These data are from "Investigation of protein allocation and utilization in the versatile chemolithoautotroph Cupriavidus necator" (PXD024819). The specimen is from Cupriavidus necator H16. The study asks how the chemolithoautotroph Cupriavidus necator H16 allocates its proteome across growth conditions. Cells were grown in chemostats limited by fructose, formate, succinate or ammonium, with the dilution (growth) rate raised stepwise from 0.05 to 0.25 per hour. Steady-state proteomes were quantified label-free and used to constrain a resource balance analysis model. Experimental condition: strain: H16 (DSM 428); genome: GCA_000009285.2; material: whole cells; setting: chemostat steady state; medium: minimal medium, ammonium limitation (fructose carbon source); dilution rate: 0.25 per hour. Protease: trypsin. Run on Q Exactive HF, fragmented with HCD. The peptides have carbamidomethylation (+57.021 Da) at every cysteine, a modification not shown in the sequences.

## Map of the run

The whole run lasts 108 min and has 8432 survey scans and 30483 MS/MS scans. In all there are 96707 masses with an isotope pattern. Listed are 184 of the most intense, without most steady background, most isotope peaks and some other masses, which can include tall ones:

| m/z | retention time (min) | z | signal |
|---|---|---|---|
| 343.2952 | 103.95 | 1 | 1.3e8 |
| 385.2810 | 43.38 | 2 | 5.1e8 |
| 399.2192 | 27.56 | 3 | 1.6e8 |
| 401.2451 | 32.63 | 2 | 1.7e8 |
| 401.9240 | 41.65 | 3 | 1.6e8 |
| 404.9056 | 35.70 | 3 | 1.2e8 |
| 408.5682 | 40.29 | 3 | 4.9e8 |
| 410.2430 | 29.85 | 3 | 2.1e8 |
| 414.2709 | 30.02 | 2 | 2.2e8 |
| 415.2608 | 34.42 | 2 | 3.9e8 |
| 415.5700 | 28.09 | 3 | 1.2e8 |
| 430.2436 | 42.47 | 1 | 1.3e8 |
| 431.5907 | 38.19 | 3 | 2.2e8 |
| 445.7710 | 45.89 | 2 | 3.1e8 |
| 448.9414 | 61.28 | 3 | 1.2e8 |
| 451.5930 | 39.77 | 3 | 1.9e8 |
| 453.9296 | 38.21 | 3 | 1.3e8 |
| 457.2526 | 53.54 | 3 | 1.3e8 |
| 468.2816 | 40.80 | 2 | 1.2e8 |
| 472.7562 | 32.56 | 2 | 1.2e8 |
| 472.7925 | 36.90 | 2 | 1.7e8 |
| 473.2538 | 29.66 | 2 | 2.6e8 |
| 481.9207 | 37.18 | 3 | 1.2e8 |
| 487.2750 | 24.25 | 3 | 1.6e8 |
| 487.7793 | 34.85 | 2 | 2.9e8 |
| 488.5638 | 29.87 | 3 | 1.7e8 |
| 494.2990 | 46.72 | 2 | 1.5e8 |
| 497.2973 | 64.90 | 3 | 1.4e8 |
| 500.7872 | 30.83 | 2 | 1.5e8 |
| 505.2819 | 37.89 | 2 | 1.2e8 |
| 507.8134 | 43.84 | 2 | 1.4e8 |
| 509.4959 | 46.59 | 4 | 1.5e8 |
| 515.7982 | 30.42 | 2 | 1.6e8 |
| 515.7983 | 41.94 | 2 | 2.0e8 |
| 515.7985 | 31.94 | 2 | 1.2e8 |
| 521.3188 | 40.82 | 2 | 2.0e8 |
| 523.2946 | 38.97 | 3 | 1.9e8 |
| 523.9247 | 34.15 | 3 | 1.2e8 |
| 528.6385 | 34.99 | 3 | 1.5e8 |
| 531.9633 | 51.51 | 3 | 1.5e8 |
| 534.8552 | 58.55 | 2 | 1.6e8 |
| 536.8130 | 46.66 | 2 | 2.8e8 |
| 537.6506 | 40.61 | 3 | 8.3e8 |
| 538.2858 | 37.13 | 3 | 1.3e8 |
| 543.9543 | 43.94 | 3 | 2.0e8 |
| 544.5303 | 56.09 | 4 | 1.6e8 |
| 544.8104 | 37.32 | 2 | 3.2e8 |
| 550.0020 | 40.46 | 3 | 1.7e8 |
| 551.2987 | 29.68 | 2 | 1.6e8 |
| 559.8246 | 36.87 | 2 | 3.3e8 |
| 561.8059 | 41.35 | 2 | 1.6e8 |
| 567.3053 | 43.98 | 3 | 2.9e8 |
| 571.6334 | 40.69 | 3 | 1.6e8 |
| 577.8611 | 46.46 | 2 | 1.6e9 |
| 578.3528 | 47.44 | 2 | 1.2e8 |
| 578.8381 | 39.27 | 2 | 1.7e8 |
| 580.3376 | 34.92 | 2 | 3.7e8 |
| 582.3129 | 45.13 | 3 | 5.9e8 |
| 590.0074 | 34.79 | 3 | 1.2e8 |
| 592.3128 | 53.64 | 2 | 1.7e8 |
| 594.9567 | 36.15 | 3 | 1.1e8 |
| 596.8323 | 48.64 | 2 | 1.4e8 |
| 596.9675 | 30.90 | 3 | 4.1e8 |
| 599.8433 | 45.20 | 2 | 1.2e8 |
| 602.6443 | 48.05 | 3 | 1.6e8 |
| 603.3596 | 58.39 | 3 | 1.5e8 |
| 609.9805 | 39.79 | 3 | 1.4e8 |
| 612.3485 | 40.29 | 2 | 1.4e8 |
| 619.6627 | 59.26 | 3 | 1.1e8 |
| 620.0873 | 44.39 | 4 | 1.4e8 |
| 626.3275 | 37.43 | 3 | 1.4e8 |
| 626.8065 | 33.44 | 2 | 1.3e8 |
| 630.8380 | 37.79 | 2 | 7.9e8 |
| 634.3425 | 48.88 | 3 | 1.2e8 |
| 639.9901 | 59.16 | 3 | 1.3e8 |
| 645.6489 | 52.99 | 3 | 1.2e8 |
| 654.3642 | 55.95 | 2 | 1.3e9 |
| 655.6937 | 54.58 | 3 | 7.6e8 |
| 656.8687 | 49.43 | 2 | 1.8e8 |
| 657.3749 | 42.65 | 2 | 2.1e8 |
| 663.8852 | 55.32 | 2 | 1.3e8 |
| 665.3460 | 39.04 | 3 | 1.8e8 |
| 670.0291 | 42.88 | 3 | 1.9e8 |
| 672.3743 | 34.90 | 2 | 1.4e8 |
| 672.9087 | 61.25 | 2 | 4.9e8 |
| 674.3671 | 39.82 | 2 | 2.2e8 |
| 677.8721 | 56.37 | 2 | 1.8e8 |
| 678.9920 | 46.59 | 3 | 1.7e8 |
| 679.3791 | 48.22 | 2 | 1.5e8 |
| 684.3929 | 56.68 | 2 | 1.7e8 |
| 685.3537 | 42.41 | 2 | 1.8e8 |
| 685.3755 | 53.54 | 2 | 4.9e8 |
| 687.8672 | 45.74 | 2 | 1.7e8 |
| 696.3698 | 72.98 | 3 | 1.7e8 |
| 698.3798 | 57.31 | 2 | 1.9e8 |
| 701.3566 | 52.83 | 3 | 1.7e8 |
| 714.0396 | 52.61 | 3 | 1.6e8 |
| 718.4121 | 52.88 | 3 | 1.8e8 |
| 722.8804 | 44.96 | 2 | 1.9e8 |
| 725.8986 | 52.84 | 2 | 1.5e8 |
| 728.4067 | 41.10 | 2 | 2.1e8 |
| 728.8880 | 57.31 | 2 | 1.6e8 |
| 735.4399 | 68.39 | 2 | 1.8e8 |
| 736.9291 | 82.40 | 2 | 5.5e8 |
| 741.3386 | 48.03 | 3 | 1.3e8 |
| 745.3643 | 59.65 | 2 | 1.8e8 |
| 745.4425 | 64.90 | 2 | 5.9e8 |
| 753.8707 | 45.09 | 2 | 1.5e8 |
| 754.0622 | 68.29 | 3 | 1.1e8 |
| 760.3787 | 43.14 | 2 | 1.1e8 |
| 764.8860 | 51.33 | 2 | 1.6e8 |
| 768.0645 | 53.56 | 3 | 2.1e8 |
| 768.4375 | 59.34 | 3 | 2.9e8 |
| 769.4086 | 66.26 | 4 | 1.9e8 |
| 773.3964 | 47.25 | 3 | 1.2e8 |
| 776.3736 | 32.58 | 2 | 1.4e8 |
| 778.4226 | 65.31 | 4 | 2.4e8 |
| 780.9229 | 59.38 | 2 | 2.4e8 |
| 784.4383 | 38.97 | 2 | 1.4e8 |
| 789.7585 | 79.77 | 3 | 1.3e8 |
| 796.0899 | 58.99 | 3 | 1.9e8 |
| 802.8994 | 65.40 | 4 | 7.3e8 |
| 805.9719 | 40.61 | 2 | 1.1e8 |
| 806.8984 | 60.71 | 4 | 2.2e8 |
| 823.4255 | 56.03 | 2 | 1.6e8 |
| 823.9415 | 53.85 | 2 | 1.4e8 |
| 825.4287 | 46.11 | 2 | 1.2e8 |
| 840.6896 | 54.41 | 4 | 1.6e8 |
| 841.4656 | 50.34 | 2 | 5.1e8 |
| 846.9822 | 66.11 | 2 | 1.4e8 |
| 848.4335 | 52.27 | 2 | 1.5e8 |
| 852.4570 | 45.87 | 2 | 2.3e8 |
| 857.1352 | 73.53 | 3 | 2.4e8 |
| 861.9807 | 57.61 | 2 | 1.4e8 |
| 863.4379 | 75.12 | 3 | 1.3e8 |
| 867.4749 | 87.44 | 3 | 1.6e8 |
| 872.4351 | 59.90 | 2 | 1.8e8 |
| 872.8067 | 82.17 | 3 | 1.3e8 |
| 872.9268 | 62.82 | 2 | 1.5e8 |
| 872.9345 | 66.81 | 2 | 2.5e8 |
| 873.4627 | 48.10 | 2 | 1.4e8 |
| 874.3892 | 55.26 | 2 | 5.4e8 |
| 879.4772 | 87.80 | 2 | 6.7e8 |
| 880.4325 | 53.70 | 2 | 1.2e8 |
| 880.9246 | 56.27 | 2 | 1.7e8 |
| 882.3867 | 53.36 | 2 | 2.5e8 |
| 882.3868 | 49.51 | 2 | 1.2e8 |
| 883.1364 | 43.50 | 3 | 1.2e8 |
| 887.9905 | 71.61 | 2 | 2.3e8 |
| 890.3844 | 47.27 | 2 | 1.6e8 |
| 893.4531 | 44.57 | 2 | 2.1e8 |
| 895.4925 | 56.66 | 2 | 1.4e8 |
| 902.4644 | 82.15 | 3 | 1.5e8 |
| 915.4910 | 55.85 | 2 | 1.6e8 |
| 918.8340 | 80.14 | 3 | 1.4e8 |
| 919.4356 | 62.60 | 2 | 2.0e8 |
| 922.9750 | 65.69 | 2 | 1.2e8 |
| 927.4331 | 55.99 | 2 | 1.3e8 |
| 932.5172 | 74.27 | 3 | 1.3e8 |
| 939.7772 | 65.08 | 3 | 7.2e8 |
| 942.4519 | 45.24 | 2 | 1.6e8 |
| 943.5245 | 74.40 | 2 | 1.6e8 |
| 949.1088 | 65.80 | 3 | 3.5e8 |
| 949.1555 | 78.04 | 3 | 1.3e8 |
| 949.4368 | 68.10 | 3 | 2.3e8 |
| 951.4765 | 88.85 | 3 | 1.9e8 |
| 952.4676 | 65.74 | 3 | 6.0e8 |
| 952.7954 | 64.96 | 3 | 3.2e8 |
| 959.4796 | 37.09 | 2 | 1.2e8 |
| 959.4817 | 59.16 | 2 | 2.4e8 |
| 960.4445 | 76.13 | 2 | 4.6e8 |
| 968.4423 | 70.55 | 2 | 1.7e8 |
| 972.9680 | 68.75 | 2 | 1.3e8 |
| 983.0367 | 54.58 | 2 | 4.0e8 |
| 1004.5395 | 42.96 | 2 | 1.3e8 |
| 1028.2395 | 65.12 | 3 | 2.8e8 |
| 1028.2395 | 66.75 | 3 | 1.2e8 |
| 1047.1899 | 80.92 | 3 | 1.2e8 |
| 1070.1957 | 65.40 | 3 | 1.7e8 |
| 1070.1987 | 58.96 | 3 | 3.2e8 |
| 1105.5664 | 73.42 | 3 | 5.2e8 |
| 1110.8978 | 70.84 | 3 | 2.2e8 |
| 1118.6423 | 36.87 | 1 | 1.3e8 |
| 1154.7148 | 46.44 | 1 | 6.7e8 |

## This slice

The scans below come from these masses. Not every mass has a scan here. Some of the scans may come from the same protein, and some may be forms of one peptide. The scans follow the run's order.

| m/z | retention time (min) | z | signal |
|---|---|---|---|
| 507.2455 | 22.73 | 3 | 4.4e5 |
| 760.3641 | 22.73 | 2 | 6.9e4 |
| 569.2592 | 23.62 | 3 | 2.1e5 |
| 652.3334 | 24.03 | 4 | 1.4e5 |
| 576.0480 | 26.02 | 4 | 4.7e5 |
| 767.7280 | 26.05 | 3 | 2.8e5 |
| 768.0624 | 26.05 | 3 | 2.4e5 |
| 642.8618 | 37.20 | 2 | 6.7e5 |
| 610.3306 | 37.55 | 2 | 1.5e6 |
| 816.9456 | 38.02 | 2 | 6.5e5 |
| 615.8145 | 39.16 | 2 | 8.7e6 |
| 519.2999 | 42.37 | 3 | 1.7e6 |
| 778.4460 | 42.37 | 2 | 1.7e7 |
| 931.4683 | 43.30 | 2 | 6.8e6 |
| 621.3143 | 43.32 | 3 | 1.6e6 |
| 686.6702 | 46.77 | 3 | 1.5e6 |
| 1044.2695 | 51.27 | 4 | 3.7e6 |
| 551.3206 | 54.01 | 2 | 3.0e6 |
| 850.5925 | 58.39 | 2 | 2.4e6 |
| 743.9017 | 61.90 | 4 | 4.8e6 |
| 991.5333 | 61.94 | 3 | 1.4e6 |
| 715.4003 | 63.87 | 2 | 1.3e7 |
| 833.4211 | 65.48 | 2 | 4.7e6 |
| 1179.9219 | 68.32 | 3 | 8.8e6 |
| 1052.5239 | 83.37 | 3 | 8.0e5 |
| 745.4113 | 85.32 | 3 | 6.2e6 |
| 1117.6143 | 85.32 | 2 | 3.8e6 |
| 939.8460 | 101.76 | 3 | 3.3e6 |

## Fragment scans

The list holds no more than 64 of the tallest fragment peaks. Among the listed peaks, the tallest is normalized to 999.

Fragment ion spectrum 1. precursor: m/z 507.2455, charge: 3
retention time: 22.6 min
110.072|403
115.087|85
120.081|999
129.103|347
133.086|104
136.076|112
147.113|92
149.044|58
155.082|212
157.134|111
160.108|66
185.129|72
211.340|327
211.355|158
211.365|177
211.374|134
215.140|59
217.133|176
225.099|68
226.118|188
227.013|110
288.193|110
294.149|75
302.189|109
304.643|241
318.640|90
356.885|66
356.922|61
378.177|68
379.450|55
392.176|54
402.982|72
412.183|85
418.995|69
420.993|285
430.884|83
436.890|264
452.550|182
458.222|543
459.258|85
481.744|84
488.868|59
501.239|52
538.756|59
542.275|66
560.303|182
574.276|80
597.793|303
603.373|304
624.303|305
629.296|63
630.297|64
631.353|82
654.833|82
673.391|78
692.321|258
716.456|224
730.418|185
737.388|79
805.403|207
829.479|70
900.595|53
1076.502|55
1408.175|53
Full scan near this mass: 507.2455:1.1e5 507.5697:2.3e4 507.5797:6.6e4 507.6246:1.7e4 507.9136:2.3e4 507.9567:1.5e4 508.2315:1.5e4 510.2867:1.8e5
Annotated peaks: {"y(1)": 147.11, "y(2)": 294.15, "y(5)": 624.30, "y(6)": 737.39, "y(9)": 1076.50, "y(9)^2": 538.76, "y(10)^2": 574.28, "y(12)^3": 458.22, "b(7)^2": 392.18, "y(1)-H2O": 129.10, "y(4)-CH4SO": 459.26, "y(5)-CH4SO": 560.30, "y(6)-CH4SO": 673.39, "y(10)-CH4SO^2": 542.28, "y(11)-H2O^2": 629.30, "a(2)": 217.13, "prec-H2O^3": 501.24, "int PQAD": 412.18, "H immonium": 110.07, "F immonium": 120.08}
Top hit: FPQADSHLTTQM[+15.9949]K [0.99]
Likely co-fragmented peptide: HRPLVIITSNNEK [z=3] - b(5) 603.37, y(6) 692.32, b(6) 716.46, y(7) 805.40

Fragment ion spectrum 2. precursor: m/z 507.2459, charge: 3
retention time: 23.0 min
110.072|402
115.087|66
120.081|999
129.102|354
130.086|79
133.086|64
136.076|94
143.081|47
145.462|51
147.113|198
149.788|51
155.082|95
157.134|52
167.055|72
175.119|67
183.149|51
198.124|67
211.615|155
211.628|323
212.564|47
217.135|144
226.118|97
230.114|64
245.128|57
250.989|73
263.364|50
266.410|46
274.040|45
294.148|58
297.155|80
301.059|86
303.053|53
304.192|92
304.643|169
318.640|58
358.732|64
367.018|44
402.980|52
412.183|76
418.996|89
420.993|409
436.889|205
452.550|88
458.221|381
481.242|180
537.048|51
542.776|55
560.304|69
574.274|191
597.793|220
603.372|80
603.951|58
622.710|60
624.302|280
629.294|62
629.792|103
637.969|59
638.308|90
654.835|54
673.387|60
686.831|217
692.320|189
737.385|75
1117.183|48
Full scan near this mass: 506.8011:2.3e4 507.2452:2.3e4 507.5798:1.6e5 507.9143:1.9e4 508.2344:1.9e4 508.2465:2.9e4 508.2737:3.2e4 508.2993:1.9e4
The same precursor as scan 1 and at about the same time. Shared peaks include scan 1's y(1), y(2), y(5), y(6), y(10)^2 and y(12)^3.
Annotated peaks: {"y(1)": 147.11, "y(2)": 294.15, "y(5)": 624.30, "y(6)": 737.39, "y(8)^2": 481.24, "y(10)^2": 574.27, "y(11)^2": 638.31, "y(12)^2": 686.83, "y(12)^3": 458.22, "b(2)": 245.13, "y(1)-H2O": 129.10, "y(1)-NH3": 130.09, "y(5)-CH4SO": 560.30, "y(6)-CH4SO": 673.39, "y(11)-H2O^2": 629.29, "y(11)-NH3^2": 629.79, "y(12)-CH4SO^2": 654.84, "a(2)": 217.14, "int PQA": 297.16, "int PQAD": 412.18, "H immonium": 110.07, "F immonium": 120.08}
Top hit: FPQADSHLTTQM[+15.9949]K [0.99]

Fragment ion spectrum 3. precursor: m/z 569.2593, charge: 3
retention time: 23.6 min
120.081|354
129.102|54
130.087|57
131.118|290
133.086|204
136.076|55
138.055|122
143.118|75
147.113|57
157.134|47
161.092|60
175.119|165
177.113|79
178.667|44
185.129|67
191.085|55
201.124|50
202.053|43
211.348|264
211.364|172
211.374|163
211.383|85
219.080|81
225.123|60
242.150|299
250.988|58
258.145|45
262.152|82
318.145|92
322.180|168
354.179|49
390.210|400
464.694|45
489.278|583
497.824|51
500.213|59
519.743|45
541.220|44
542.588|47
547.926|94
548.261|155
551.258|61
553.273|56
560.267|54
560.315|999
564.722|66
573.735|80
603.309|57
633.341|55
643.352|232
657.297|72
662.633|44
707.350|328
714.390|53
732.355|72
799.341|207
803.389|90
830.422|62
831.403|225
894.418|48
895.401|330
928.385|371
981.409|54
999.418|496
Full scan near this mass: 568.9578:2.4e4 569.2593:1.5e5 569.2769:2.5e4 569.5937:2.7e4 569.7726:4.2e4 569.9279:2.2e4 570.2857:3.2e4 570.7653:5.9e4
Annotated peaks: {"y(1)": 175.12, "y(2)": 262.15, "y(3)": 390.21, "y(4)": 489.28, "y(5)": 560.32, "y(6)": 707.35, "y(6)^2": 354.18, "b(3)": 258.15, "b(6)": 553.27, "b(8)": 799.34, "b(9)": 928.39, "b(9)^2": 464.69, "b(10)": 999.42, "b(10)^2": 500.21, "b(11)^2": 573.74, "y(6)-CH4SO": 643.35, "y(6)-CH4SO^2": 322.18, "y(7)-CH4SO": 714.39, "b(10)-H2O": 981.41, "b(11)-H2O^2": 564.72, "prec-CH4SO^3": 547.93, "int IA-CO": 157.13, "int IA": 185.13, "int SM-CO": 191.09, "int SM": 219.08, "int GIA": 242.15, "prec-CH4SO^3 iso1": 548.26}
Top hit: SGIAHSMDEAM[+15.9949]AVQSR [0.99]

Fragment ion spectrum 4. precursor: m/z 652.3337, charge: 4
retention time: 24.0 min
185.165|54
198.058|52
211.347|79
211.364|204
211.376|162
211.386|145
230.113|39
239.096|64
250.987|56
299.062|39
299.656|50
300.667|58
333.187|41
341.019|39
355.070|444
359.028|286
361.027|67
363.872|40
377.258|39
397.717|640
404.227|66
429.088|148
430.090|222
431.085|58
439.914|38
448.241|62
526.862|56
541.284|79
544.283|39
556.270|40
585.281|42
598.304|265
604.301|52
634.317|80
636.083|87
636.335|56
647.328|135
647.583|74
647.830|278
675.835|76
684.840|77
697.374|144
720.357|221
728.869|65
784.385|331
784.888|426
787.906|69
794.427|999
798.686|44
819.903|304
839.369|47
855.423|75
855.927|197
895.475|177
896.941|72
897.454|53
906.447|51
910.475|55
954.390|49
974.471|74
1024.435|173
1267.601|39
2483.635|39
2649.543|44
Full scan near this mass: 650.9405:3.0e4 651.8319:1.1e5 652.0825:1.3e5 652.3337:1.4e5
Annotated peaks: {"y(3)": 333.19, "y(4)": 404.23, "y(5)": 541.28, "y(6)": 598.30, "y(6)^2": 299.66, "y(7)": 697.37, "y(8)": 794.43, "y(8)^2": 397.72, "y(9)": 895.48, "y(9)^2": 448.24, "y(17)^3": 544.28, "b(9)": 974.47, "b(10)^2": 556.27, "b(12)^2": 634.32, "b(13)^2": 684.84, "b(14)^2": 720.36, "b(15)^2": 784.39, "b(16)^2": 819.90, "b(17)^2": 855.42, "b(18)^3": 604.30, "b(9)-CH4SO": 910.48, "b(13)-H2O^2": 675.84, "b(18)-H2O^2": 896.94, "prec-H2O^4": 647.33, "int ATG": 230.11, "prec-H2O^4 iso1": 647.58, "prec-H2O^4 iso2": 647.83, "b(15)^2 iso1": 784.89, "b(17)^2 iso1": 855.93}
Top hit: M[+15.9949]RNPLSSTAHGVTAQAATPVGHATGR via the M+2 peak [0.99]

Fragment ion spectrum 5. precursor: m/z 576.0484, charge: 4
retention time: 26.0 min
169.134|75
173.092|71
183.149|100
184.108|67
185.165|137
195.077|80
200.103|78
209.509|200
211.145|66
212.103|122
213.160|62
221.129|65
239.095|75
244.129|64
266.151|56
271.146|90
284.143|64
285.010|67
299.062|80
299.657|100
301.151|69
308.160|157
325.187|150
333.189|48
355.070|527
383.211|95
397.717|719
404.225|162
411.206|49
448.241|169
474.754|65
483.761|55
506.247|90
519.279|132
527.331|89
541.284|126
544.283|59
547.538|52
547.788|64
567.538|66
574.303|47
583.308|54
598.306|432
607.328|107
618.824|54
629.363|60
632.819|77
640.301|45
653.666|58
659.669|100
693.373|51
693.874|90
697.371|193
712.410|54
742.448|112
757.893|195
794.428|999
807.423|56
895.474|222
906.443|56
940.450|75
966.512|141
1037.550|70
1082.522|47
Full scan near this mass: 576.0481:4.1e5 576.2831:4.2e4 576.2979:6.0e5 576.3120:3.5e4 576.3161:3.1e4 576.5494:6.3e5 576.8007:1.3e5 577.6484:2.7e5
Annotated peaks: {"y(3)": 333.19, "y(4)": 404.23, "y(5)": 541.28, "y(5)^2": 271.15, "y(6)": 598.31, "y(6)^2": 299.66, "y(7)": 697.37, "y(8)": 794.43, "y(8)^2": 397.72, "y(9)": 895.47, "y(9)^2": 448.24, "y(10)": 966.51, "y(10)^2": 483.76, "y(11)": 1037.55, "y(11)^2": 519.28, "y(12)^2": 583.31, "y(13)^2": 618.82, "y(17)^3": 544.28, "y(21)^3": 659.67, "y(23)^4": 547.54, "b(2)": 212.10, "b(3)": 325.19, "b(13)^2": 632.82, "y(10)-H2O^2": 474.75, "y(12)-H2O^2": 574.30, "b(2)-NH3": 195.08, "b(3)-NH3": 308.16, "a(2)": 184.11, "int TA": 173.09, "int PL-CO": 183.15, "int AQ": 200.10, "int PL": 211.15, "int AAT": 244.13, "int TAQ": 301.15, "y(23)^4 iso1": 547.79}
Top hit: NPLSSTAHGVTAQAATPVGHATGR [0.99]

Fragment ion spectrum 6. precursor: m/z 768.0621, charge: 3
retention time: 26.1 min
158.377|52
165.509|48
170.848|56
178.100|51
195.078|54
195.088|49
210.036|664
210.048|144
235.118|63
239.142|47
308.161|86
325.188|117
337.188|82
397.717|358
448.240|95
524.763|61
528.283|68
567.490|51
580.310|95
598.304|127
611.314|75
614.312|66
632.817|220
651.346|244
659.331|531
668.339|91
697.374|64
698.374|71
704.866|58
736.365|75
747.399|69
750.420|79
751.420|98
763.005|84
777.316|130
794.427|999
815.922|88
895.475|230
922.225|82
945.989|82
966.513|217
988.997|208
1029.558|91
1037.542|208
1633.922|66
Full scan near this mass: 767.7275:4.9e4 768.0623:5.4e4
Annotated peaks: {"y(6)": 598.30, "y(7)": 697.37, "y(8)": 794.43, "y(8)^2": 397.72, "y(9)": 895.48, "y(9)^2": 448.24, "y(10)": 966.51, "y(11)": 1037.54, "y(16)^2": 747.40, "y(17)^2": 815.92, "y(21)^2": 989.00, "b(3)": 325.19, "b(13)^2": 632.82, "b(14)^2": 668.34, "b(2)-NH3": 195.08, "b(3)-NH3": 308.16, "b(11)-NH3^2": 524.76, "b(14)-H2O^2": 659.33, "int HG": 195.09, "y(7) iso1": 698.37}
Top hit: NPLSSTAHGVTAQAATPVGHATGR via the M+1 peak [0.90]

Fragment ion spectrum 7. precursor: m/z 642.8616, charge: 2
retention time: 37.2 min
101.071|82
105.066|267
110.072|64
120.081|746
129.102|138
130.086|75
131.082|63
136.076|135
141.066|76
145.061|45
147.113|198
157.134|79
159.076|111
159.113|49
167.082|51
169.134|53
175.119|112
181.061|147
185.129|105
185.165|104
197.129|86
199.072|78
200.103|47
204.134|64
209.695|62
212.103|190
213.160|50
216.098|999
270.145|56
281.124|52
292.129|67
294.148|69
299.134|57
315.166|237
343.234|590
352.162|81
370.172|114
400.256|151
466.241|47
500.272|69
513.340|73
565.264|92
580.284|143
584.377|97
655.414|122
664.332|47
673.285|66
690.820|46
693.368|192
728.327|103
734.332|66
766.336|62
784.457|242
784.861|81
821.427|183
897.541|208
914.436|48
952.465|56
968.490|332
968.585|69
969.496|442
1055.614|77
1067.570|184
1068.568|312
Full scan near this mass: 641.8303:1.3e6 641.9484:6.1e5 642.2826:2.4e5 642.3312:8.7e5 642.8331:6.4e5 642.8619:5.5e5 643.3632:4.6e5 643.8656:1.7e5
Annotated peaks: {"y(1)": 147.11, "y(3)": 343.23, "y(5)": 513.34, "y(6)": 584.38, "y(7)": 655.41, "y(8)": 784.46, "y(9)": 897.54, "y(10)": 968.59, "y(11)": 1055.61, "b(2)": 159.08, "y(1)-H2O": 129.10, "y(1)-NH3": 130.09, "b(2)-H2O": 141.07, "b(3)-H2O": 212.10, "b(4)-H2O": 299.13, "b(5)-H2O": 370.17, "a(2)": 131.08, "int AAG": 200.10}
Top hit: GTASAIEAAGIPVK [0.99]
Likely co-fragmented peptide: SQVFQLNYQR [z=2] - y(1) 175.12, b(2) 216.10, b(3) 315.17, y(3) 466.24, y(4) 580.28, y(5) 693.37, y(6) 821.43, y(7) 968.49, y(8) 1067.57

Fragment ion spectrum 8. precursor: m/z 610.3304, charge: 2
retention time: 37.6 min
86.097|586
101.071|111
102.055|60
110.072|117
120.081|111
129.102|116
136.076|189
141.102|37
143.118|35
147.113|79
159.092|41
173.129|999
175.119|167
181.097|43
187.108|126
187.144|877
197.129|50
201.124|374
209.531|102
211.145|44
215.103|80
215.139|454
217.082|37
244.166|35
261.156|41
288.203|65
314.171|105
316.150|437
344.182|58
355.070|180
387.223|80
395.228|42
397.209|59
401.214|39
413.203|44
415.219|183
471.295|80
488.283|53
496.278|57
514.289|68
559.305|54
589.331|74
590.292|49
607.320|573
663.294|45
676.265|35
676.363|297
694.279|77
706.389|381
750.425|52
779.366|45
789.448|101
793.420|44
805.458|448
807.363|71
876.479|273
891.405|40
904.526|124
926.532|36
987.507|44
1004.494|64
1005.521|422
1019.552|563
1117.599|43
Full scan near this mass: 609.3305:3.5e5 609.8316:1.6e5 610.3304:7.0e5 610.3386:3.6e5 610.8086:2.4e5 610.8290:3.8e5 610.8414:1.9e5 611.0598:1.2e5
Annotated peaks: {"y(1)": 175.12, "y(2)": 288.20, "y(4)": 488.28, "y(5)": 589.33, "y(6)": 676.36, "y(7)": 789.45, "y(7)^2": 395.23, "y(8)": 876.48, "y(9)": 1005.52, "b(2)": 215.14, "b(3)": 344.18, "y(9)-H2O": 987.51, "b(2)-H2O": 197.13, "b(4)-H2O": 413.20, "a(2)": 187.14, "int AEL": 314.17, "int TAEL": 415.22, "L/I immonium": 86.10, "E immonium": 102.06}
Top hit: TLESLSTAELR [0.99]

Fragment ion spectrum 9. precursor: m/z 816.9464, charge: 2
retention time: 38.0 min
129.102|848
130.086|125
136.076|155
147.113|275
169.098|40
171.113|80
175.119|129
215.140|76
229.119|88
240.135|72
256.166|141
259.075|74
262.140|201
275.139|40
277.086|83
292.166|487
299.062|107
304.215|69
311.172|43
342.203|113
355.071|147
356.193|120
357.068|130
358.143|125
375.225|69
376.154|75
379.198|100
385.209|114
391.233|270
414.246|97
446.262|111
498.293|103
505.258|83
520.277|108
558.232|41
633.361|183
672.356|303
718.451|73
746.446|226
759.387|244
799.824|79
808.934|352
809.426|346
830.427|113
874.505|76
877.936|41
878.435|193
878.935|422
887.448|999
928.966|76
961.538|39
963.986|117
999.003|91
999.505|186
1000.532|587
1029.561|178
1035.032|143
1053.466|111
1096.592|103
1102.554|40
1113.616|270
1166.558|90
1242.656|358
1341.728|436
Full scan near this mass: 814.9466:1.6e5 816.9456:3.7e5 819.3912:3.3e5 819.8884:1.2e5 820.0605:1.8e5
Annotated peaks: {"y(1)": 147.11, "y(2)": 262.14, "y(3)": 375.23, "y(4)": 446.26, "y(6)": 672.36, "y(7)": 759.39, "y(8)": 830.43, "y(9)": 887.45, "y(10)": 1000.53, "y(11)": 1113.62, "y(12)": 1242.66, "y(13)": 1341.73, "b(2)": 292.17, "b(3)": 391.23, "b(4)": 520.28, "b(5)": 633.36, "b(6)": 746.45, "b(8)": 874.51, "b(9)": 961.54, "y(1)-H2O": 129.10, "y(1)-NH3": 130.09, "y(11)-NH3": 1096.59, "b(2)-NH3": 275.14, "a(6)": 718.45, "int IG": 171.11, "int VE": 229.12, "int VEL": 342.20, "Y immonium": 136.08}
Top hit: YKVELIGASPEAIDK [0.99]

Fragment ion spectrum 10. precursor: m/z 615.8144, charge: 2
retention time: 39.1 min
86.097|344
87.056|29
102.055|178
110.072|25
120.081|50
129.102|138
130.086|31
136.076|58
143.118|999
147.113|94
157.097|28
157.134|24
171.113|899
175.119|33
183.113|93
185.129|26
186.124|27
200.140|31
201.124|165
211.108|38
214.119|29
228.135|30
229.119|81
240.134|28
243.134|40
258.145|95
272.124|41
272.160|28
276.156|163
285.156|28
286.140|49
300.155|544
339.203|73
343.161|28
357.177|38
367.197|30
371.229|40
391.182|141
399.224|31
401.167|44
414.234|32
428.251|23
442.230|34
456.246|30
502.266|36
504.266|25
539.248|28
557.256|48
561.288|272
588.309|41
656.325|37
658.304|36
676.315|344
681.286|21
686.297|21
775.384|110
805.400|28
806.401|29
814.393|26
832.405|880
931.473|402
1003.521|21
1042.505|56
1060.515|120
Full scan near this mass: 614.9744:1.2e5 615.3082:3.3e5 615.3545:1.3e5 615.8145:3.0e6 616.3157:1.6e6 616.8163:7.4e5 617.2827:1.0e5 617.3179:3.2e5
Annotated peaks: {"y(1)": 147.11, "y(2)": 276.16, "y(3)": 391.18, "y(4)": 504.27, "y(5)": 561.29, "y(6)": 676.32, "y(7)": 775.38, "y(8)": 832.41, "y(9)": 931.47, "y(10)": 1060.52, "b(2)": 171.11, "b(3)": 300.16, "b(4)": 399.22, "b(5)": 456.25, "y(1)-H2O": 129.10, "y(1)-NH3": 130.09, "y(2)-H2O": 258.15, "y(6)-H2O": 658.30, "y(8)-H2O": 814.39, "y(10)-H2O": 1042.51, "a(2)": 143.12, "a(3)": 272.16, "a(4)": 371.23, "a(5)": 428.25, "int VG": 157.10, "int EV-CO": 201.12, "int EV-H2O": 211.11, "int EV": 229.12, "int LE": 243.13, "int GVD": 272.12, "int EVG": 286.14, "int DGLD": 401.17, "L/I immonium": 86.10, "E immonium": 102.06}
Top hit: GLEVGVDGLDEK [0.99]

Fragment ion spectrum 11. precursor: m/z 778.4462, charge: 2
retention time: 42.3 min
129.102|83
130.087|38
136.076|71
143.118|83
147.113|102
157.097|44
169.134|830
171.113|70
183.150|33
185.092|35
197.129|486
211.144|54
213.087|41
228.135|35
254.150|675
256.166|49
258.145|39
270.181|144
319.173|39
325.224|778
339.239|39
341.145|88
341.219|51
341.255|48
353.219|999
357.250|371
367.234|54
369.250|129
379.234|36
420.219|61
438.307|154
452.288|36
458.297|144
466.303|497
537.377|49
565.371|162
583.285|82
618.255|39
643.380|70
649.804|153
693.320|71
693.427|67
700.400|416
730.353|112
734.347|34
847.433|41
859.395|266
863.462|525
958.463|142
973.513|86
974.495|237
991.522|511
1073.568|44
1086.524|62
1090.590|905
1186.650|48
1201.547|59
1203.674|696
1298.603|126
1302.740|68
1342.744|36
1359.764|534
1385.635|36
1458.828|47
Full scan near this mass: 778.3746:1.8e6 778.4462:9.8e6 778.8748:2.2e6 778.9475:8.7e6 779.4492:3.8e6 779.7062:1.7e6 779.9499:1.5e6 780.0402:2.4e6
Annotated peaks: {"y(1)": 147.11, "y(3)": 357.25, "y(4)": 458.30, "y(6)": 643.38, "y(7)": 700.40, "y(8)": 863.46, "y(9)": 991.52, "y(10)": 1090.59, "y(11)": 1203.67, "y(12)": 1302.74, "y(13)": 1359.76, "y(14)": 1458.83, "b(2)": 197.13, "b(3)": 254.15, "b(4)": 353.22, "b(5)": 466.30, "b(6)": 565.37, "b(7)": 693.43, "y(1)-H2O": 129.10, "y(1)-NH3": 130.09, "y(3)-H2O": 339.24, "y(9)-H2O": 973.51, "y(9)-NH3": 974.50, "y(10)-NH3": 1073.57, "y(11)-NH3": 1186.65, "y(13)-NH3": 1342.74, "a(2)": 169.13, "a(4)": 325.22, "a(5)": 438.31, "a(6)": 537.38, "int VG": 157.10, "int PL-CO": 183.15, "int PL": 211.14, "int VQ": 228.14, "int VGV": 256.17, "int GVI": 270.18, "int IVQ": 341.22, "int VGVI": 369.25, "Y immonium": 136.08}
Top hit: PVGVIVQYGGQTPLK [0.99]

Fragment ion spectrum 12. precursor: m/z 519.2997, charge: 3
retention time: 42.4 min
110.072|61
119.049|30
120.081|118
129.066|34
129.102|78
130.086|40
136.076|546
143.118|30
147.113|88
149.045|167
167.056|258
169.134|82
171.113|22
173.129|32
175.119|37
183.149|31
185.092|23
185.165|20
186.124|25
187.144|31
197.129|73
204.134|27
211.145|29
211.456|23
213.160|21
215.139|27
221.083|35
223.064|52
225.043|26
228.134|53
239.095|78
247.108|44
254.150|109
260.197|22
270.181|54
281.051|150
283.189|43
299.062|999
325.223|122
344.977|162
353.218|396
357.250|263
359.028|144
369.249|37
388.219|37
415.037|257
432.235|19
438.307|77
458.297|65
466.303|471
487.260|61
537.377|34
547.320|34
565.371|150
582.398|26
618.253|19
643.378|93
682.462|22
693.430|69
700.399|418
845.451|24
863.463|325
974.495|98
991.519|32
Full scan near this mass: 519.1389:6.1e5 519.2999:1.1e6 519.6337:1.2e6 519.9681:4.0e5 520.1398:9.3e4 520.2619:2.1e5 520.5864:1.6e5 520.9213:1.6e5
Same neutral mass as scan 11, at another charge and at about the same time. The peaks in common include scan 11's b(7), y(1), y(3), y(4), y(6), y(7), y(8) and y(9).
Annotated peaks: {"y(1)": 147.11, "y(2)": 260.20, "y(3)": 357.25, "y(4)": 458.30, "y(6)": 643.38, "y(7)": 700.40, "y(8)": 863.46, "y(8)^2": 432.24, "y(9)": 991.52, "b(2)": 197.13, "b(3)": 254.15, "b(4)": 353.22, "b(5)": 466.30, "b(6)": 565.37, "b(7)": 693.43, "y(1)-H2O": 129.10, "y(1)-NH3": 130.09, "y(8)-H2O": 845.45, "y(9)-NH3": 974.50, "y(9)-H2O^2": 487.26, "a(2)": 169.13, "a(4)": 325.22, "a(5)": 438.31, "a(6)": 537.38, "int PL-CO": 183.15, "int VI-CO": 185.17, "int PL": 211.15, "int VI": 213.16, "int VQ": 228.13, "int GVI": 270.18, "int VGVI": 369.25, "Y immonium": 136.08}
Top hit: PVGVIVQYGGQTPLK [0.99]

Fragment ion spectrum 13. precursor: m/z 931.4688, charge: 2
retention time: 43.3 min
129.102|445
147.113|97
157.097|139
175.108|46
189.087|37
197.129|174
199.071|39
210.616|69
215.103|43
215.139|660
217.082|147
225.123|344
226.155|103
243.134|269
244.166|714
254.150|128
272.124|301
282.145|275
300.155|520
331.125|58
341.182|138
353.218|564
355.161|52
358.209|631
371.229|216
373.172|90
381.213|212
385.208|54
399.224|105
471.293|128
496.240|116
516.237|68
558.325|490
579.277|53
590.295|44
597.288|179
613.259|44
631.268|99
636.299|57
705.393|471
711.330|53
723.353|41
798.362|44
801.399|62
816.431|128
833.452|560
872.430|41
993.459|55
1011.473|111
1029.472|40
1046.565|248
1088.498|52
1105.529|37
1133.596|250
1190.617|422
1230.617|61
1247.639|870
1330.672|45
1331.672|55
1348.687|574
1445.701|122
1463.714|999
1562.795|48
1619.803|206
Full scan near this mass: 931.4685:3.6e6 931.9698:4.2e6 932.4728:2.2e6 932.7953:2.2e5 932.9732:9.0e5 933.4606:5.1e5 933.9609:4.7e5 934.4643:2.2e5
Annotated peaks: {"y(1)": 147.11, "y(2)": 244.17, "y(3)": 358.21, "y(4)": 471.29, "y(5)": 558.33, "y(6)": 705.39, "y(7)": 833.45, "y(9)": 1046.57, "y(10)": 1133.60, "y(11)": 1190.62, "y(12)": 1247.64, "y(13)": 1348.69, "y(14)": 1463.71, "y(15)": 1562.80, "y(16)": 1619.80, "b(2)": 243.13, "b(3)": 300.16, "b(4)": 399.22, "y(1)-H2O": 129.10, "y(2)-H2O": 226.16, "y(3)-NH3": 341.18, "y(7)-NH3": 816.43, "y(12)-NH3": 1230.62, "y(13)-H2O": 1330.67, "y(13)-NH3": 1331.67, "y(14)-H2O": 1445.70, "y(14)-H2O^2": 723.35, "y(16)-H2O^2": 801.40, "b(2)-H2O": 225.12, "b(3)-H2O": 282.15, "b(4)-H2O": 381.21, "b(5)-H2O": 496.24, "b(6)-H2O": 597.29, "b(8)-H2O": 711.33, "b(9)-H2O": 798.36, "b(11)-H2O": 1011.47, "a(2)": 215.14, "a(4)": 371.23, "int GV": 157.10, "int DT-CO": 189.09, "int DT-H2O": 199.07, "int VD": 215.10, "int DT": 217.08, "int GVD": 272.12, "int DTGG": 331.13, "int GVDT": 373.17, "int IGVD": 385.21}
Top hit: EIGVDTGGSNVQFSINPK [0.99]

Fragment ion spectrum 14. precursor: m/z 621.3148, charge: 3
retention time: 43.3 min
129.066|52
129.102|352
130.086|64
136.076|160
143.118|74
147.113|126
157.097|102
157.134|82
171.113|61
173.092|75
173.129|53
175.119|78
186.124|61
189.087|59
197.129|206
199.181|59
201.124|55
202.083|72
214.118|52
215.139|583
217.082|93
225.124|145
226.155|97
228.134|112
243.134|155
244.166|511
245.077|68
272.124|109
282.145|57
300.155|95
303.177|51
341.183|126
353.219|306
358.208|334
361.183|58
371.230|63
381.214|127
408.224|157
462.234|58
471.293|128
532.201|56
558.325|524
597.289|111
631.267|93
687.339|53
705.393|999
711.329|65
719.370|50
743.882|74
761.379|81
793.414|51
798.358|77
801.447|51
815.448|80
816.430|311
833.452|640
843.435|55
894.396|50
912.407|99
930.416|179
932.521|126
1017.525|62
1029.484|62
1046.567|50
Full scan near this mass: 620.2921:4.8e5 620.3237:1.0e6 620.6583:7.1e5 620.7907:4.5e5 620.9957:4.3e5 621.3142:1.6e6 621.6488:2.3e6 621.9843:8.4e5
The same neutral mass as scan 13, in a different charge state and at about the same time. Recurring here: scan 13's y(1), y(2), y(3), y(4), y(5), y(6), y(7) and y(9).
Annotated peaks: {"y(1)": 147.11, "y(2)": 244.17, "y(3)": 358.21, "y(4)": 471.29, "y(5)": 558.33, "y(6)": 705.39, "y(7)": 833.45, "y(8)": 932.52, "y(9)": 1046.57, "b(2)": 243.13, "b(3)": 300.16, "b(10)": 930.42, "b(11)": 1029.48, "y(1)-H2O": 129.10, "y(1)-NH3": 130.09, "y(2)-H2O": 226.16, "y(3)-NH3": 341.18, "y(7)-H2O": 815.45, "y(7)-NH3": 816.43, "y(7)-H2O^2": 408.22, "b(2)-H2O": 225.12, "b(3)-H2O": 282.15, "b(4)-H2O": 381.21, "b(6)-H2O": 597.29, "b(8)-H2O": 711.33, "b(9)-H2O": 798.36, "b(10)-H2O": 912.41, "a(2)": 215.14, "int IG-CO": 143.12, "int GV": 157.10, "int IG": 171.11, "int SI-CO": 173.13, "int NV-CO": 186.12, "int DT-CO": 189.09, "int SI": 201.12, "int SN": 202.08, "int NV": 214.12, "int DT": 217.08, "int VQ": 228.13, "int GVD": 272.12, "int VQFS": 462.23}
Top hit: EIGVDTGGSNVQFSINPK [0.99]

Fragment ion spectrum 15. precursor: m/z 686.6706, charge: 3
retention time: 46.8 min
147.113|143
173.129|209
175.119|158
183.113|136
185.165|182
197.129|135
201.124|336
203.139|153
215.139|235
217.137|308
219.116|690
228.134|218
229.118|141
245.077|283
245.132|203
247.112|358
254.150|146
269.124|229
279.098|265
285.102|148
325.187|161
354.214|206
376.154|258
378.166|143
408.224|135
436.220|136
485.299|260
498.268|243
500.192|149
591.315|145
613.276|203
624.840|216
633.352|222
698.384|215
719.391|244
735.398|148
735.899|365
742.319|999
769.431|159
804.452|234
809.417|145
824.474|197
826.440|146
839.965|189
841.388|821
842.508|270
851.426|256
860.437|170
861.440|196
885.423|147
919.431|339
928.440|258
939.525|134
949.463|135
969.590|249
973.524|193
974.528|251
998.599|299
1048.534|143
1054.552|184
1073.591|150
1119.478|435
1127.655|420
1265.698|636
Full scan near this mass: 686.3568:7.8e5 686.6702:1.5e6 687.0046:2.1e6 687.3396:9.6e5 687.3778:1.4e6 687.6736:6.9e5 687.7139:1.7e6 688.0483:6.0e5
Annotated peaks: {"y(2)": 203.14, "y(5)": 498.27, "y(7)": 698.38, "y(8)": 826.44, "y(9)": 939.53, "y(10)": 1054.55, "b(2)": 285.10, "b(4)": 500.19, "b(5)": 613.28, "b(6)": 742.32, "b(7)": 841.39, "b(9)": 1119.48, "b(16)^2": 928.44, "y(8)-NH3": 809.42, "b(16)-H2O^2": 919.43, "int VYD": 378.17}
Top hit: HM[+15.9949]QSLEVYDLQSLHASLA [0.99]

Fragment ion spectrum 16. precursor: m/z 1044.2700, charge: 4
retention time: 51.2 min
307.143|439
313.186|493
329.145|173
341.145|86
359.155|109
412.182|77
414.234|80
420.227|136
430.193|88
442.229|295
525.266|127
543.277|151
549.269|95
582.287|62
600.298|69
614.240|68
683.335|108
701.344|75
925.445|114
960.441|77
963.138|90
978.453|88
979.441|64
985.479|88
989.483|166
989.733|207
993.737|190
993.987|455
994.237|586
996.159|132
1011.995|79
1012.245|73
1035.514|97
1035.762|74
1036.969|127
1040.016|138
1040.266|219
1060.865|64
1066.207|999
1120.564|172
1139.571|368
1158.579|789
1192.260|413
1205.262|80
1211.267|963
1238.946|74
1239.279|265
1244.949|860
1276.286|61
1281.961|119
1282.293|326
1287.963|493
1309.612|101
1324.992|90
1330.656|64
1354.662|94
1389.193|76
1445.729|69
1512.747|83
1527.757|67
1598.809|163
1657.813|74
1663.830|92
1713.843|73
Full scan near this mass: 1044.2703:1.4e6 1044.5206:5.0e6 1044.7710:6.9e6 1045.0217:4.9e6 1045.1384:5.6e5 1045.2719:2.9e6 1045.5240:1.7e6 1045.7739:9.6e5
Annotated peaks: {"y(2)": 307.14, "y(3)": 420.23, "y(4)": 549.27, "y(19)^2": 1036.97, "y(24)^2": 1309.61, "y(25)^3": 925.45, "y(26)^3": 963.14, "y(27)^3": 996.16, "y(29)^2": 1598.81, "y(29)^3": 1066.21, "y(30)^3": 1120.56, "y(31)^3": 1139.57, "y(32)^3": 1158.58, "y(33)^3": 1192.26, "y(34)^3": 1211.27, "y(35)^3": 1244.95, "y(36)^3": 1287.96, "y(37)^3": 1330.66, "b(3)": 313.19, "b(4)": 442.23, "b(5)": 543.28, "b(6)": 600.30, "b(7)": 701.34, "b(10)": 978.45, "b(5)-H2O": 525.27, "b(6)-H2O": 582.29, "b(7)-H2O": 683.34, "b(10)-H2O": 960.44, "a(4)": 414.23, "prec-NH3^4": 1040.02, "int AQE": 329.15, "int QET-H2O": 341.15, "int QET": 359.16, "int AQET": 430.19, "prec-NH3^4 iso1": 1040.27}
Top hit: IAQETGTGGYPIVIRPSFTLGGSGGGIAYNREEFEEICK [0.90]

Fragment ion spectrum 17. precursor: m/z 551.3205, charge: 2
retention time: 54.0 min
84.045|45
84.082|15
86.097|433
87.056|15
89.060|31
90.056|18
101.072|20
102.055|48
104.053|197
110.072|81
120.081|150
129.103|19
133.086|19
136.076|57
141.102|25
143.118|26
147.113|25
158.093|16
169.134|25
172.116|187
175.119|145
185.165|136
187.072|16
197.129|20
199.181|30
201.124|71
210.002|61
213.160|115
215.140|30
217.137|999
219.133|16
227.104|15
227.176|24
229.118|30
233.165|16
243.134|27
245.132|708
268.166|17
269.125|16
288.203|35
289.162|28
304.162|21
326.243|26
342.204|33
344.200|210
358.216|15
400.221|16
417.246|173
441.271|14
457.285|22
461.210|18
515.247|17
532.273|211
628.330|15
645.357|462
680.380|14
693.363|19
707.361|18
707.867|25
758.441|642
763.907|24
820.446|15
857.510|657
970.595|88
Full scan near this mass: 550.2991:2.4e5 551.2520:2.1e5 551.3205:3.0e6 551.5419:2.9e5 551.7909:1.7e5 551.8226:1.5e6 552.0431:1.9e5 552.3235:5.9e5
Annotated peaks: {"y(1)": 175.12, "y(2)": 304.16, "y(3)": 417.25, "y(4)": 532.27, "y(5)": 645.36, "y(6)": 758.44, "y(7)": 857.51, "y(8)": 970.60, "b(2)": 245.13, "b(3)": 344.20, "b(4)": 457.29, "y(1)-NH3": 158.09, "y(3)-NH3": 400.22, "y(4)-NH3": 515.25, "y(5)-NH3": 628.33, "a(2)": 217.14, "int LV-CO": 185.17, "int LI-CO": 199.18, "int ID-CO": 201.12, "int LV": 213.16, "int IE-CO": 215.14, "int LI": 227.18, "int ID": 229.12, "int IE": 243.13, "int LVL": 326.24, "int LID": 342.20, "int VLID": 441.27, "E-H2O immonium": 84.05, "L/I immonium": 86.10, "E immonium": 102.06, "M immonium": 104.05}
Top hit: MLVLIDIER [0.99]

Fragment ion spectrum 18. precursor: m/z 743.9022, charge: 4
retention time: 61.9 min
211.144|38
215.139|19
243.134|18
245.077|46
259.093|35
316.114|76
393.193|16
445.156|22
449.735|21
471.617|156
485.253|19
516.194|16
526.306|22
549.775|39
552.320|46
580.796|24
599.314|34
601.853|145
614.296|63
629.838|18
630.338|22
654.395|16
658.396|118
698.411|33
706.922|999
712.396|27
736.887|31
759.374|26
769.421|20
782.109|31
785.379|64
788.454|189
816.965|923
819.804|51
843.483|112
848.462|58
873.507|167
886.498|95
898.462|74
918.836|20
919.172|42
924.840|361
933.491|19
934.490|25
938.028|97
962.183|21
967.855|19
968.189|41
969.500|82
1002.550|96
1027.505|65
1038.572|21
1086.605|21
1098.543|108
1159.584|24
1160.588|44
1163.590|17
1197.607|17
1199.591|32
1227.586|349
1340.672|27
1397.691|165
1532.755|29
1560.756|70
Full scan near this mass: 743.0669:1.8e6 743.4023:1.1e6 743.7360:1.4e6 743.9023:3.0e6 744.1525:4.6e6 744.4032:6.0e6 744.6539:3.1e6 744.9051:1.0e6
Annotated peaks: {"y(8)": 848.46, "y(10)^2": 552.32, "y(11)^2": 601.85, "y(12)^2": 658.40, "y(13)^2": 706.92, "y(13)^3": 471.62, "y(14)^2": 788.45, "y(15)^2": 816.97, "y(16)^2": 873.51, "y(17)^2": 938.03, "y(18)^2": 1002.55, "y(21)^3": 782.11, "y(22)^3": 819.80, "y(23)^3": 843.48, "y(24)^3": 886.50, "y(25)^3": 924.84, "y(26)^3": 967.86, "b(3)": 316.11, "b(4)": 445.16, "b(5)": 516.19, "b(7)": 785.38, "b(7)^2": 393.19, "b(8)": 898.46, "b(8)^2": 449.74, "b(9)": 969.50, "b(9)^2": 485.25, "b(10)": 1098.54, "b(10)^2": 549.78, "b(11)": 1227.59, "b(11)^2": 614.30, "b(12)": 1340.67, "b(13)": 1397.69, "b(14)": 1560.76, "b(26)^3": 933.49, "y(10)-NH3": 1086.61, "y(13)-NH3^2": 698.41, "a(11)": 1199.59, "a(14)": 1532.76, "int PL": 211.14, "int EI-CO": 215.14, "int EI": 243.13, "int ED": 245.08, "int EE": 259.09, "y(26)^3 iso1": 968.19}
Top hit: AEDEALRLAEEIGYPLVVRPSYVLGGR [0.99]

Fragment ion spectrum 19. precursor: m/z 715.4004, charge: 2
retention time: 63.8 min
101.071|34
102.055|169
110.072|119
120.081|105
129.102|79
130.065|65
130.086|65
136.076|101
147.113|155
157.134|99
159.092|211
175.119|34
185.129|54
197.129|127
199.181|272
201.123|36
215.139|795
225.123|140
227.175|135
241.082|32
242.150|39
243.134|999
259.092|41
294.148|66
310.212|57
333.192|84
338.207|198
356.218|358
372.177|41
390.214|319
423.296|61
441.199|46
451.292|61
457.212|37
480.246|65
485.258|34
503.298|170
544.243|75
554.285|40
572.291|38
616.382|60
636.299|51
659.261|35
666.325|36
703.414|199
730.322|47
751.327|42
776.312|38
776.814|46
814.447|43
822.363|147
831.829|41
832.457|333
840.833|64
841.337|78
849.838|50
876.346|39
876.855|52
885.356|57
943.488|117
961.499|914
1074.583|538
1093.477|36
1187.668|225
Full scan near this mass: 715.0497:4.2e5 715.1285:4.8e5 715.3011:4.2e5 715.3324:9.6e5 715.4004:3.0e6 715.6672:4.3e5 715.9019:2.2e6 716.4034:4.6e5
Annotated peaks: {"y(1)": 147.11, "y(2)": 333.19, "y(3)": 390.21, "y(4)": 503.30, "y(5)": 616.38, "y(6)": 703.41, "y(7)": 832.46, "y(8)": 961.50, "y(9)": 1074.58, "y(10)": 1187.67, "b(2)": 243.13, "b(3)": 356.22, "y(1)-H2O": 129.10, "y(1)-NH3": 130.09, "y(7)-H2O": 814.45, "y(8)-H2O": 943.49, "b(2)-H2O": 225.12, "b(3)-H2O": 338.21, "b(4)-H2O": 451.29, "a(1)": 102.06, "a(2)": 215.14, "int LL-CO": 199.18, "int SL": 201.12, "int LL": 227.18, "int EE-H2O": 241.08, "int EE": 259.09, "int IEE": 372.18, "int LIEE": 485.26, "W immonium": 159.09}
Top hit: ELLIEESLLGWK [0.99]

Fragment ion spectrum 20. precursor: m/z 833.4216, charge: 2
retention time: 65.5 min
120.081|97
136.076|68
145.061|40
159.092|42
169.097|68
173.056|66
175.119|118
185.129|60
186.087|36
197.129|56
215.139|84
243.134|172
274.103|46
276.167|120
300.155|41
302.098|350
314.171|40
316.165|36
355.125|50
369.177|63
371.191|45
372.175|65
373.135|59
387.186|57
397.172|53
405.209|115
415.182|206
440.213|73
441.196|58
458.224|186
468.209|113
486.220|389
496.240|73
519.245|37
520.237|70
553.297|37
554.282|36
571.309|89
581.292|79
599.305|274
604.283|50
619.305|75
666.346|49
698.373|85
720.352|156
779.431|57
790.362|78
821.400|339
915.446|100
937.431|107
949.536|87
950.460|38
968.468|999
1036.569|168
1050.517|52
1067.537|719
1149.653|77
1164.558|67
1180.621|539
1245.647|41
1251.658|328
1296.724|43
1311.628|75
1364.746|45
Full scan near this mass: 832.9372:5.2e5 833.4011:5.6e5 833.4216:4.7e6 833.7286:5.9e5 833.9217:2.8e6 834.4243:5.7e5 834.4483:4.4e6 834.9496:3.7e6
Annotated peaks: {"y(1)": 175.12, "y(2)": 276.17, "y(3)": 405.21, "y(4)": 520.24, "y(5)": 619.31, "y(6)": 720.35, "y(7)": 821.40, "y(8)": 968.47, "y(9)": 1067.54, "y(10)": 1180.62, "y(11)": 1251.66, "y(12)": 1364.75, "b(2)": 173.06, "b(3)": 302.10, "b(4)": 415.18, "b(5)": 486.22, "b(6)": 599.31, "b(7)": 698.37, "y(8)-H2O": 950.46, "y(9)-NH3": 1050.52, "b(4)-H2O": 397.17, "b(5)-H2O": 468.21, "b(6)-H2O": 581.29, "a(2)": 145.06, "a(3)": 274.10, "a(4)": 387.19, "a(5)": 458.22, "a(6)": 571.31, "int LA": 185.13, "int EL-CO": 215.14, "int EL": 243.13, "int GEL": 300.16, "int ELA": 314.17, "int GELA": 371.19, "F immonium": 120.08}
Top hit: N[+0.9840]GELALVFTTVDETR [0.99]

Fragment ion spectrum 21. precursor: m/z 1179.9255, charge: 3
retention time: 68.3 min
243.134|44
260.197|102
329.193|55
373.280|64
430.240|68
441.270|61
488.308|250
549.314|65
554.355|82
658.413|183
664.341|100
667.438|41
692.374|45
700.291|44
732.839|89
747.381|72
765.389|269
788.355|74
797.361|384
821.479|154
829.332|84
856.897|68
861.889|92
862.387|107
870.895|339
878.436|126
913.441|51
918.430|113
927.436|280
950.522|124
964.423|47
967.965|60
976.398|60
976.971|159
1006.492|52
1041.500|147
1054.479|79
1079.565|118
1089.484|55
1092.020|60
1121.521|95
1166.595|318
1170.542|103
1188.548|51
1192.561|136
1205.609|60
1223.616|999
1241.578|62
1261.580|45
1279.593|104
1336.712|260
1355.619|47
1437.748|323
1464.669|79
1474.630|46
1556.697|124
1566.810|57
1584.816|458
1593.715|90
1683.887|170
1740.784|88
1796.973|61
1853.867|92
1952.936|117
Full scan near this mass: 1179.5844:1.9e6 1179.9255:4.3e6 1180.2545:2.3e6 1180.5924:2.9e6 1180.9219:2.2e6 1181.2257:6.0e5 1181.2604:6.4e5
Annotated peaks: {"y(2)": 260.20, "y(3)": 373.28, "y(4)": 488.31, "y(6)": 658.41, "y(7)": 821.48, "y(8)": 950.52, "y(9)": 1079.57, "y(10)": 1166.60, "y(11)": 1223.62, "y(12)": 1336.71, "y(13)": 1437.75, "y(14)": 1584.82, "y(15)": 1683.89, "y(16)": 1796.97, "b(6)": 549.31, "b(7)": 664.34, "b(8)": 765.39, "b(11)": 1006.49, "b(12)": 1121.52, "b(13)": 1192.56, "b(14)": 1279.59, "b(16)": 1464.67, "b(16)^2": 732.84, "b(17)": 1593.72, "b(17)^2": 797.36, "b(18)": 1740.78, "b(18)^2": 870.90, "b(19)": 1853.87, "b(19)^2": 927.44, "b(20)": 1952.94, "b(20)^2": 976.97, "y(11)-H2O": 1205.61, "y(14)-H2O": 1566.81, "b(8)-H2O": 747.38, "b(14)-H2O": 1261.58, "b(17)-H2O^2": 788.36, "b(18)-H2O^2": 861.89, "b(18)-NH3^2": 862.39, "b(19)-H2O^2": 918.43, "b(20)-H2O^2": 967.97, "b(21)-H2O^2": 1041.50, "b(22)-H2O^2": 1092.02}
Top hit: AGIGHIDTPGSDASGQEFLVFTLGSEEYGIDILK via the M+1 peak [0.99]

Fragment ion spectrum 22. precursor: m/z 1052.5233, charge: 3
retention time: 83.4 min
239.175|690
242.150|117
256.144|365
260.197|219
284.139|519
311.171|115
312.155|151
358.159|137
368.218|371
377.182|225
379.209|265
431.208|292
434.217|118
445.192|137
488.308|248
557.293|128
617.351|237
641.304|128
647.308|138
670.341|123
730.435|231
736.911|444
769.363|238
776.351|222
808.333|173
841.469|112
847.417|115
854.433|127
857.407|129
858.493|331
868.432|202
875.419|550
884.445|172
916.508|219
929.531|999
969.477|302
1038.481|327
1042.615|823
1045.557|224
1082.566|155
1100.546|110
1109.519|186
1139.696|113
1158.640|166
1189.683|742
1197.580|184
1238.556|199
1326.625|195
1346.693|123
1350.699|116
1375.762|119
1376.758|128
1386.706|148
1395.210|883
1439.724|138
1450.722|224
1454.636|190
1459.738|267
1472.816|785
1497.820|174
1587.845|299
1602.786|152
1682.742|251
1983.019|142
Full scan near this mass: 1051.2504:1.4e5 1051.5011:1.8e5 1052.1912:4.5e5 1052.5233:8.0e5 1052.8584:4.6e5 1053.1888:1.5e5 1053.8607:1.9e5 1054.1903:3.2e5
Annotated peaks: {"y(2)": 260.20, "y(4)": 488.31, "y(5)": 617.35, "y(6)": 730.44, "y(7)": 858.49, "y(8)": 929.53, "y(9)": 1042.62, "y(10)": 1189.68, "y(11)": 1375.76, "y(12)": 1472.82, "y(12)^2": 736.91, "y(13)": 1587.85, "b(6)": 647.31, "b(7)": 776.35, "b(8)": 875.42, "b(9)": 1038.48, "b(10)": 1109.52, "b(11)": 1238.56, "b(13)": 1454.64, "b(15)": 1682.74, "y(7)-NH3": 841.47, "b(8)-H2O": 857.41, "int QI": 242.15, "int PW-CO": 256.14, "int PW": 284.14, "int EEV": 358.16, "int PWF": 431.21, "int TDID": 445.19, "y(11) iso1": 1376.76}
Top hit: LGM[+15.9949]SLEEVYAETDIDPWFLAQIEDIIK via the M+1 peak [0.99]

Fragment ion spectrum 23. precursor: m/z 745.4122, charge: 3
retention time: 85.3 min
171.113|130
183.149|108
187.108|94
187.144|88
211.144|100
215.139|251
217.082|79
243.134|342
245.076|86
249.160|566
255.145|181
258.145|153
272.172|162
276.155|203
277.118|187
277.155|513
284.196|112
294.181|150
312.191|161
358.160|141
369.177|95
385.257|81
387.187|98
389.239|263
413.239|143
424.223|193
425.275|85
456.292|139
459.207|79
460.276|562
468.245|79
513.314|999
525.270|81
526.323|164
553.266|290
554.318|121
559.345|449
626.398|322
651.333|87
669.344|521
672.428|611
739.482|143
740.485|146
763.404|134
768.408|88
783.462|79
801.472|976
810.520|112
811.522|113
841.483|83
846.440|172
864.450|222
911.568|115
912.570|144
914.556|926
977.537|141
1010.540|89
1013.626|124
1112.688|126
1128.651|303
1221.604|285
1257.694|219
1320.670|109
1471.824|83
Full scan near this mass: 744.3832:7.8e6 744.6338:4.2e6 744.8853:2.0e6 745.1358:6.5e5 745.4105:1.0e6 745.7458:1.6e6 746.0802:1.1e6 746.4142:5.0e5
Annotated peaks: {"y(2)": 276.16, "y(3)": 389.24, "y(4)": 460.28, "y(5)": 559.35, "y(6)": 672.43, "y(7)": 801.47, "y(8)": 914.56, "y(9)": 1013.63, "y(10)": 1128.65, "y(11)": 1257.69, "y(13)": 1471.82, "y(15)^2": 841.48, "b(2)": 277.16, "b(3)": 424.22, "b(4)": 553.27, "b(6)": 763.40, "b(7)": 864.45, "b(8)": 977.54, "b(10)": 1221.60, "b(11)": 1320.67, "y(2)-H2O": 258.15, "y(7)-H2O": 783.46, "b(7)-H2O": 846.44, "a(2)": 249.16, "a(4)": 525.27, "int VA": 171.11, "int PL-CO": 183.15, "int LT-CO": 187.14, "int PL": 211.14, "int LT": 215.14, "int ED-CO": 217.08, "int LE": 243.13, "int ED": 245.08, "int FE": 277.12, "int IVA": 284.20, "int PLT-H2O": 294.18, "int PLT": 312.19, "int LED": 358.16, "int EIVA": 413.24, "int PLTL": 425.28, "int TLED": 459.21, "int PLTLE": 554.32, "int PLTLED": 669.34}
Top hit: LYFEPLTLEDVLEIVALEK [0.99]

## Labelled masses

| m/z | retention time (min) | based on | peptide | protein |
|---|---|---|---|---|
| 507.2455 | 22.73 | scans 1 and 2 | FPQADSHLTTQM[+15.9949]K | carB2 |
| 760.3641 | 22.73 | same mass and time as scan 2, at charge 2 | FPQADSHLTTQM[+15.9949]K | carB2 |
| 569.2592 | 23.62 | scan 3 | SGIAHSMDEAM[+15.9949]AVQSR | carB2 |
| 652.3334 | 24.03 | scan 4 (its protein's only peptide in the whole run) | M[+15.9949]RNPLSSTAHGVTAQAATPVGHATGR via the M+2 peak | frcC (rests on one peptide) |
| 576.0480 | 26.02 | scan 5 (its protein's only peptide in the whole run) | NPLSSTAHGVTAQAATPVGHATGR | frcC (rests on one peptide) |
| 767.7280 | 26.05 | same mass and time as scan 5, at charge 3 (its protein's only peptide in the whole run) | NPLSSTAHGVTAQAATPVGHATGR | frcC (rests on one peptide) |
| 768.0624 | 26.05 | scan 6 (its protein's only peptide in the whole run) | NPLSSTAHGVTAQAATPVGHATGR via the M+1 peak | frcC (rests on one peptide) |
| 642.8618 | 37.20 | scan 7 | GTASAIEAAGIPVK | carB2 |
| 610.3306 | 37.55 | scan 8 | TLESLSTAELR | carB2 |
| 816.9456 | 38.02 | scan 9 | YKVELIGASPEAIDK | carB2 |
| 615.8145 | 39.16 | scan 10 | GLEVGVDGLDEK | carB2 |
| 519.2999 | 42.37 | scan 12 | PVGVIVQYGGQTPLK | carB2 |
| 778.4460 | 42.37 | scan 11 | PVGVIVQYGGQTPLK | carB2 |
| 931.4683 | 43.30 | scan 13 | EIGVDTGGSNVQFSINPK | carB2 |
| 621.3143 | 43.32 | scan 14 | EIGVDTGGSNVQFSINPK | carB2 |
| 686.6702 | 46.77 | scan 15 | HM[+15.9949]QSLEVYDLQSLHASLA | carB2 |
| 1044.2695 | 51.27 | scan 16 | IAQETGTGGYPIVIRPSFTLGGSGGGIAYNREEFEEICK | carB2 |
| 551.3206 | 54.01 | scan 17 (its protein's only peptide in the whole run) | MLVLIDIER | cheW1 (rests on one peptide) |
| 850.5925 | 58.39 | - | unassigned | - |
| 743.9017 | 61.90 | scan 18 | AEDEALRLAEEIGYPLVVRPSYVLGGR | carB2 |
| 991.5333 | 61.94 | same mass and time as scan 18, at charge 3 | AEDEALRLAEEIGYPLVVRPSYVLGGR | carB2 |
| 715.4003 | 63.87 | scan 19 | ELLIEESLLGWK | carB2 |
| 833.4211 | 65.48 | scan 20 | N[+0.9840]GELALVFTTVDETR | carB2 |
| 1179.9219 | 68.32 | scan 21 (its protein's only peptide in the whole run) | AGIGHIDTPGSDASGQEFLVFTLGSEEYGIDILK via the M+1 peak | cheW1 (rests on one peptide) |
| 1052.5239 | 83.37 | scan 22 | LGM[+15.9949]SLEEVYAETDIDPWFLAQIEDIIK via the M+1 peak | carB2 |
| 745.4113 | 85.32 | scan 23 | LYFEPLTLEDVLEIVALEK | carB2 |
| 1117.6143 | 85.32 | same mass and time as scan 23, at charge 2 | LYFEPLTLEDVLEIVALEK | carB2 |
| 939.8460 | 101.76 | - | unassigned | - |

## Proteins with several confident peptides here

- Scans 1, 2, 3, 7, 8, 9, 10, 11, 12, 13, 14, 15, 16, 18, 19, 20, 22 and 23: 15 peptides of Carbamoyl phosphate synthase large chain (carB2, Q0K8Y0). These scans cover residues 111-125, 146-200, 210-221, 281-298, 374-386, 408-419, 447-473, 482-492, 620-653, 701-727, 984-997, 1015-1029 and 1065-1082 of its 1082 residues.
- Scans 4, 5 and 6: 2 peptides of ABC-type transporter, permease component: CUT2 family, fructose specific (frcC, Q0K138). These scans cover residues 1-26 of its 340 residues.
- Scans 17 and 21: 2 peptides of Chemotaxis protein CheW (cheW1, Q0K4N3). These scans cover residues 2-35 and 141-149 of its 164 residues.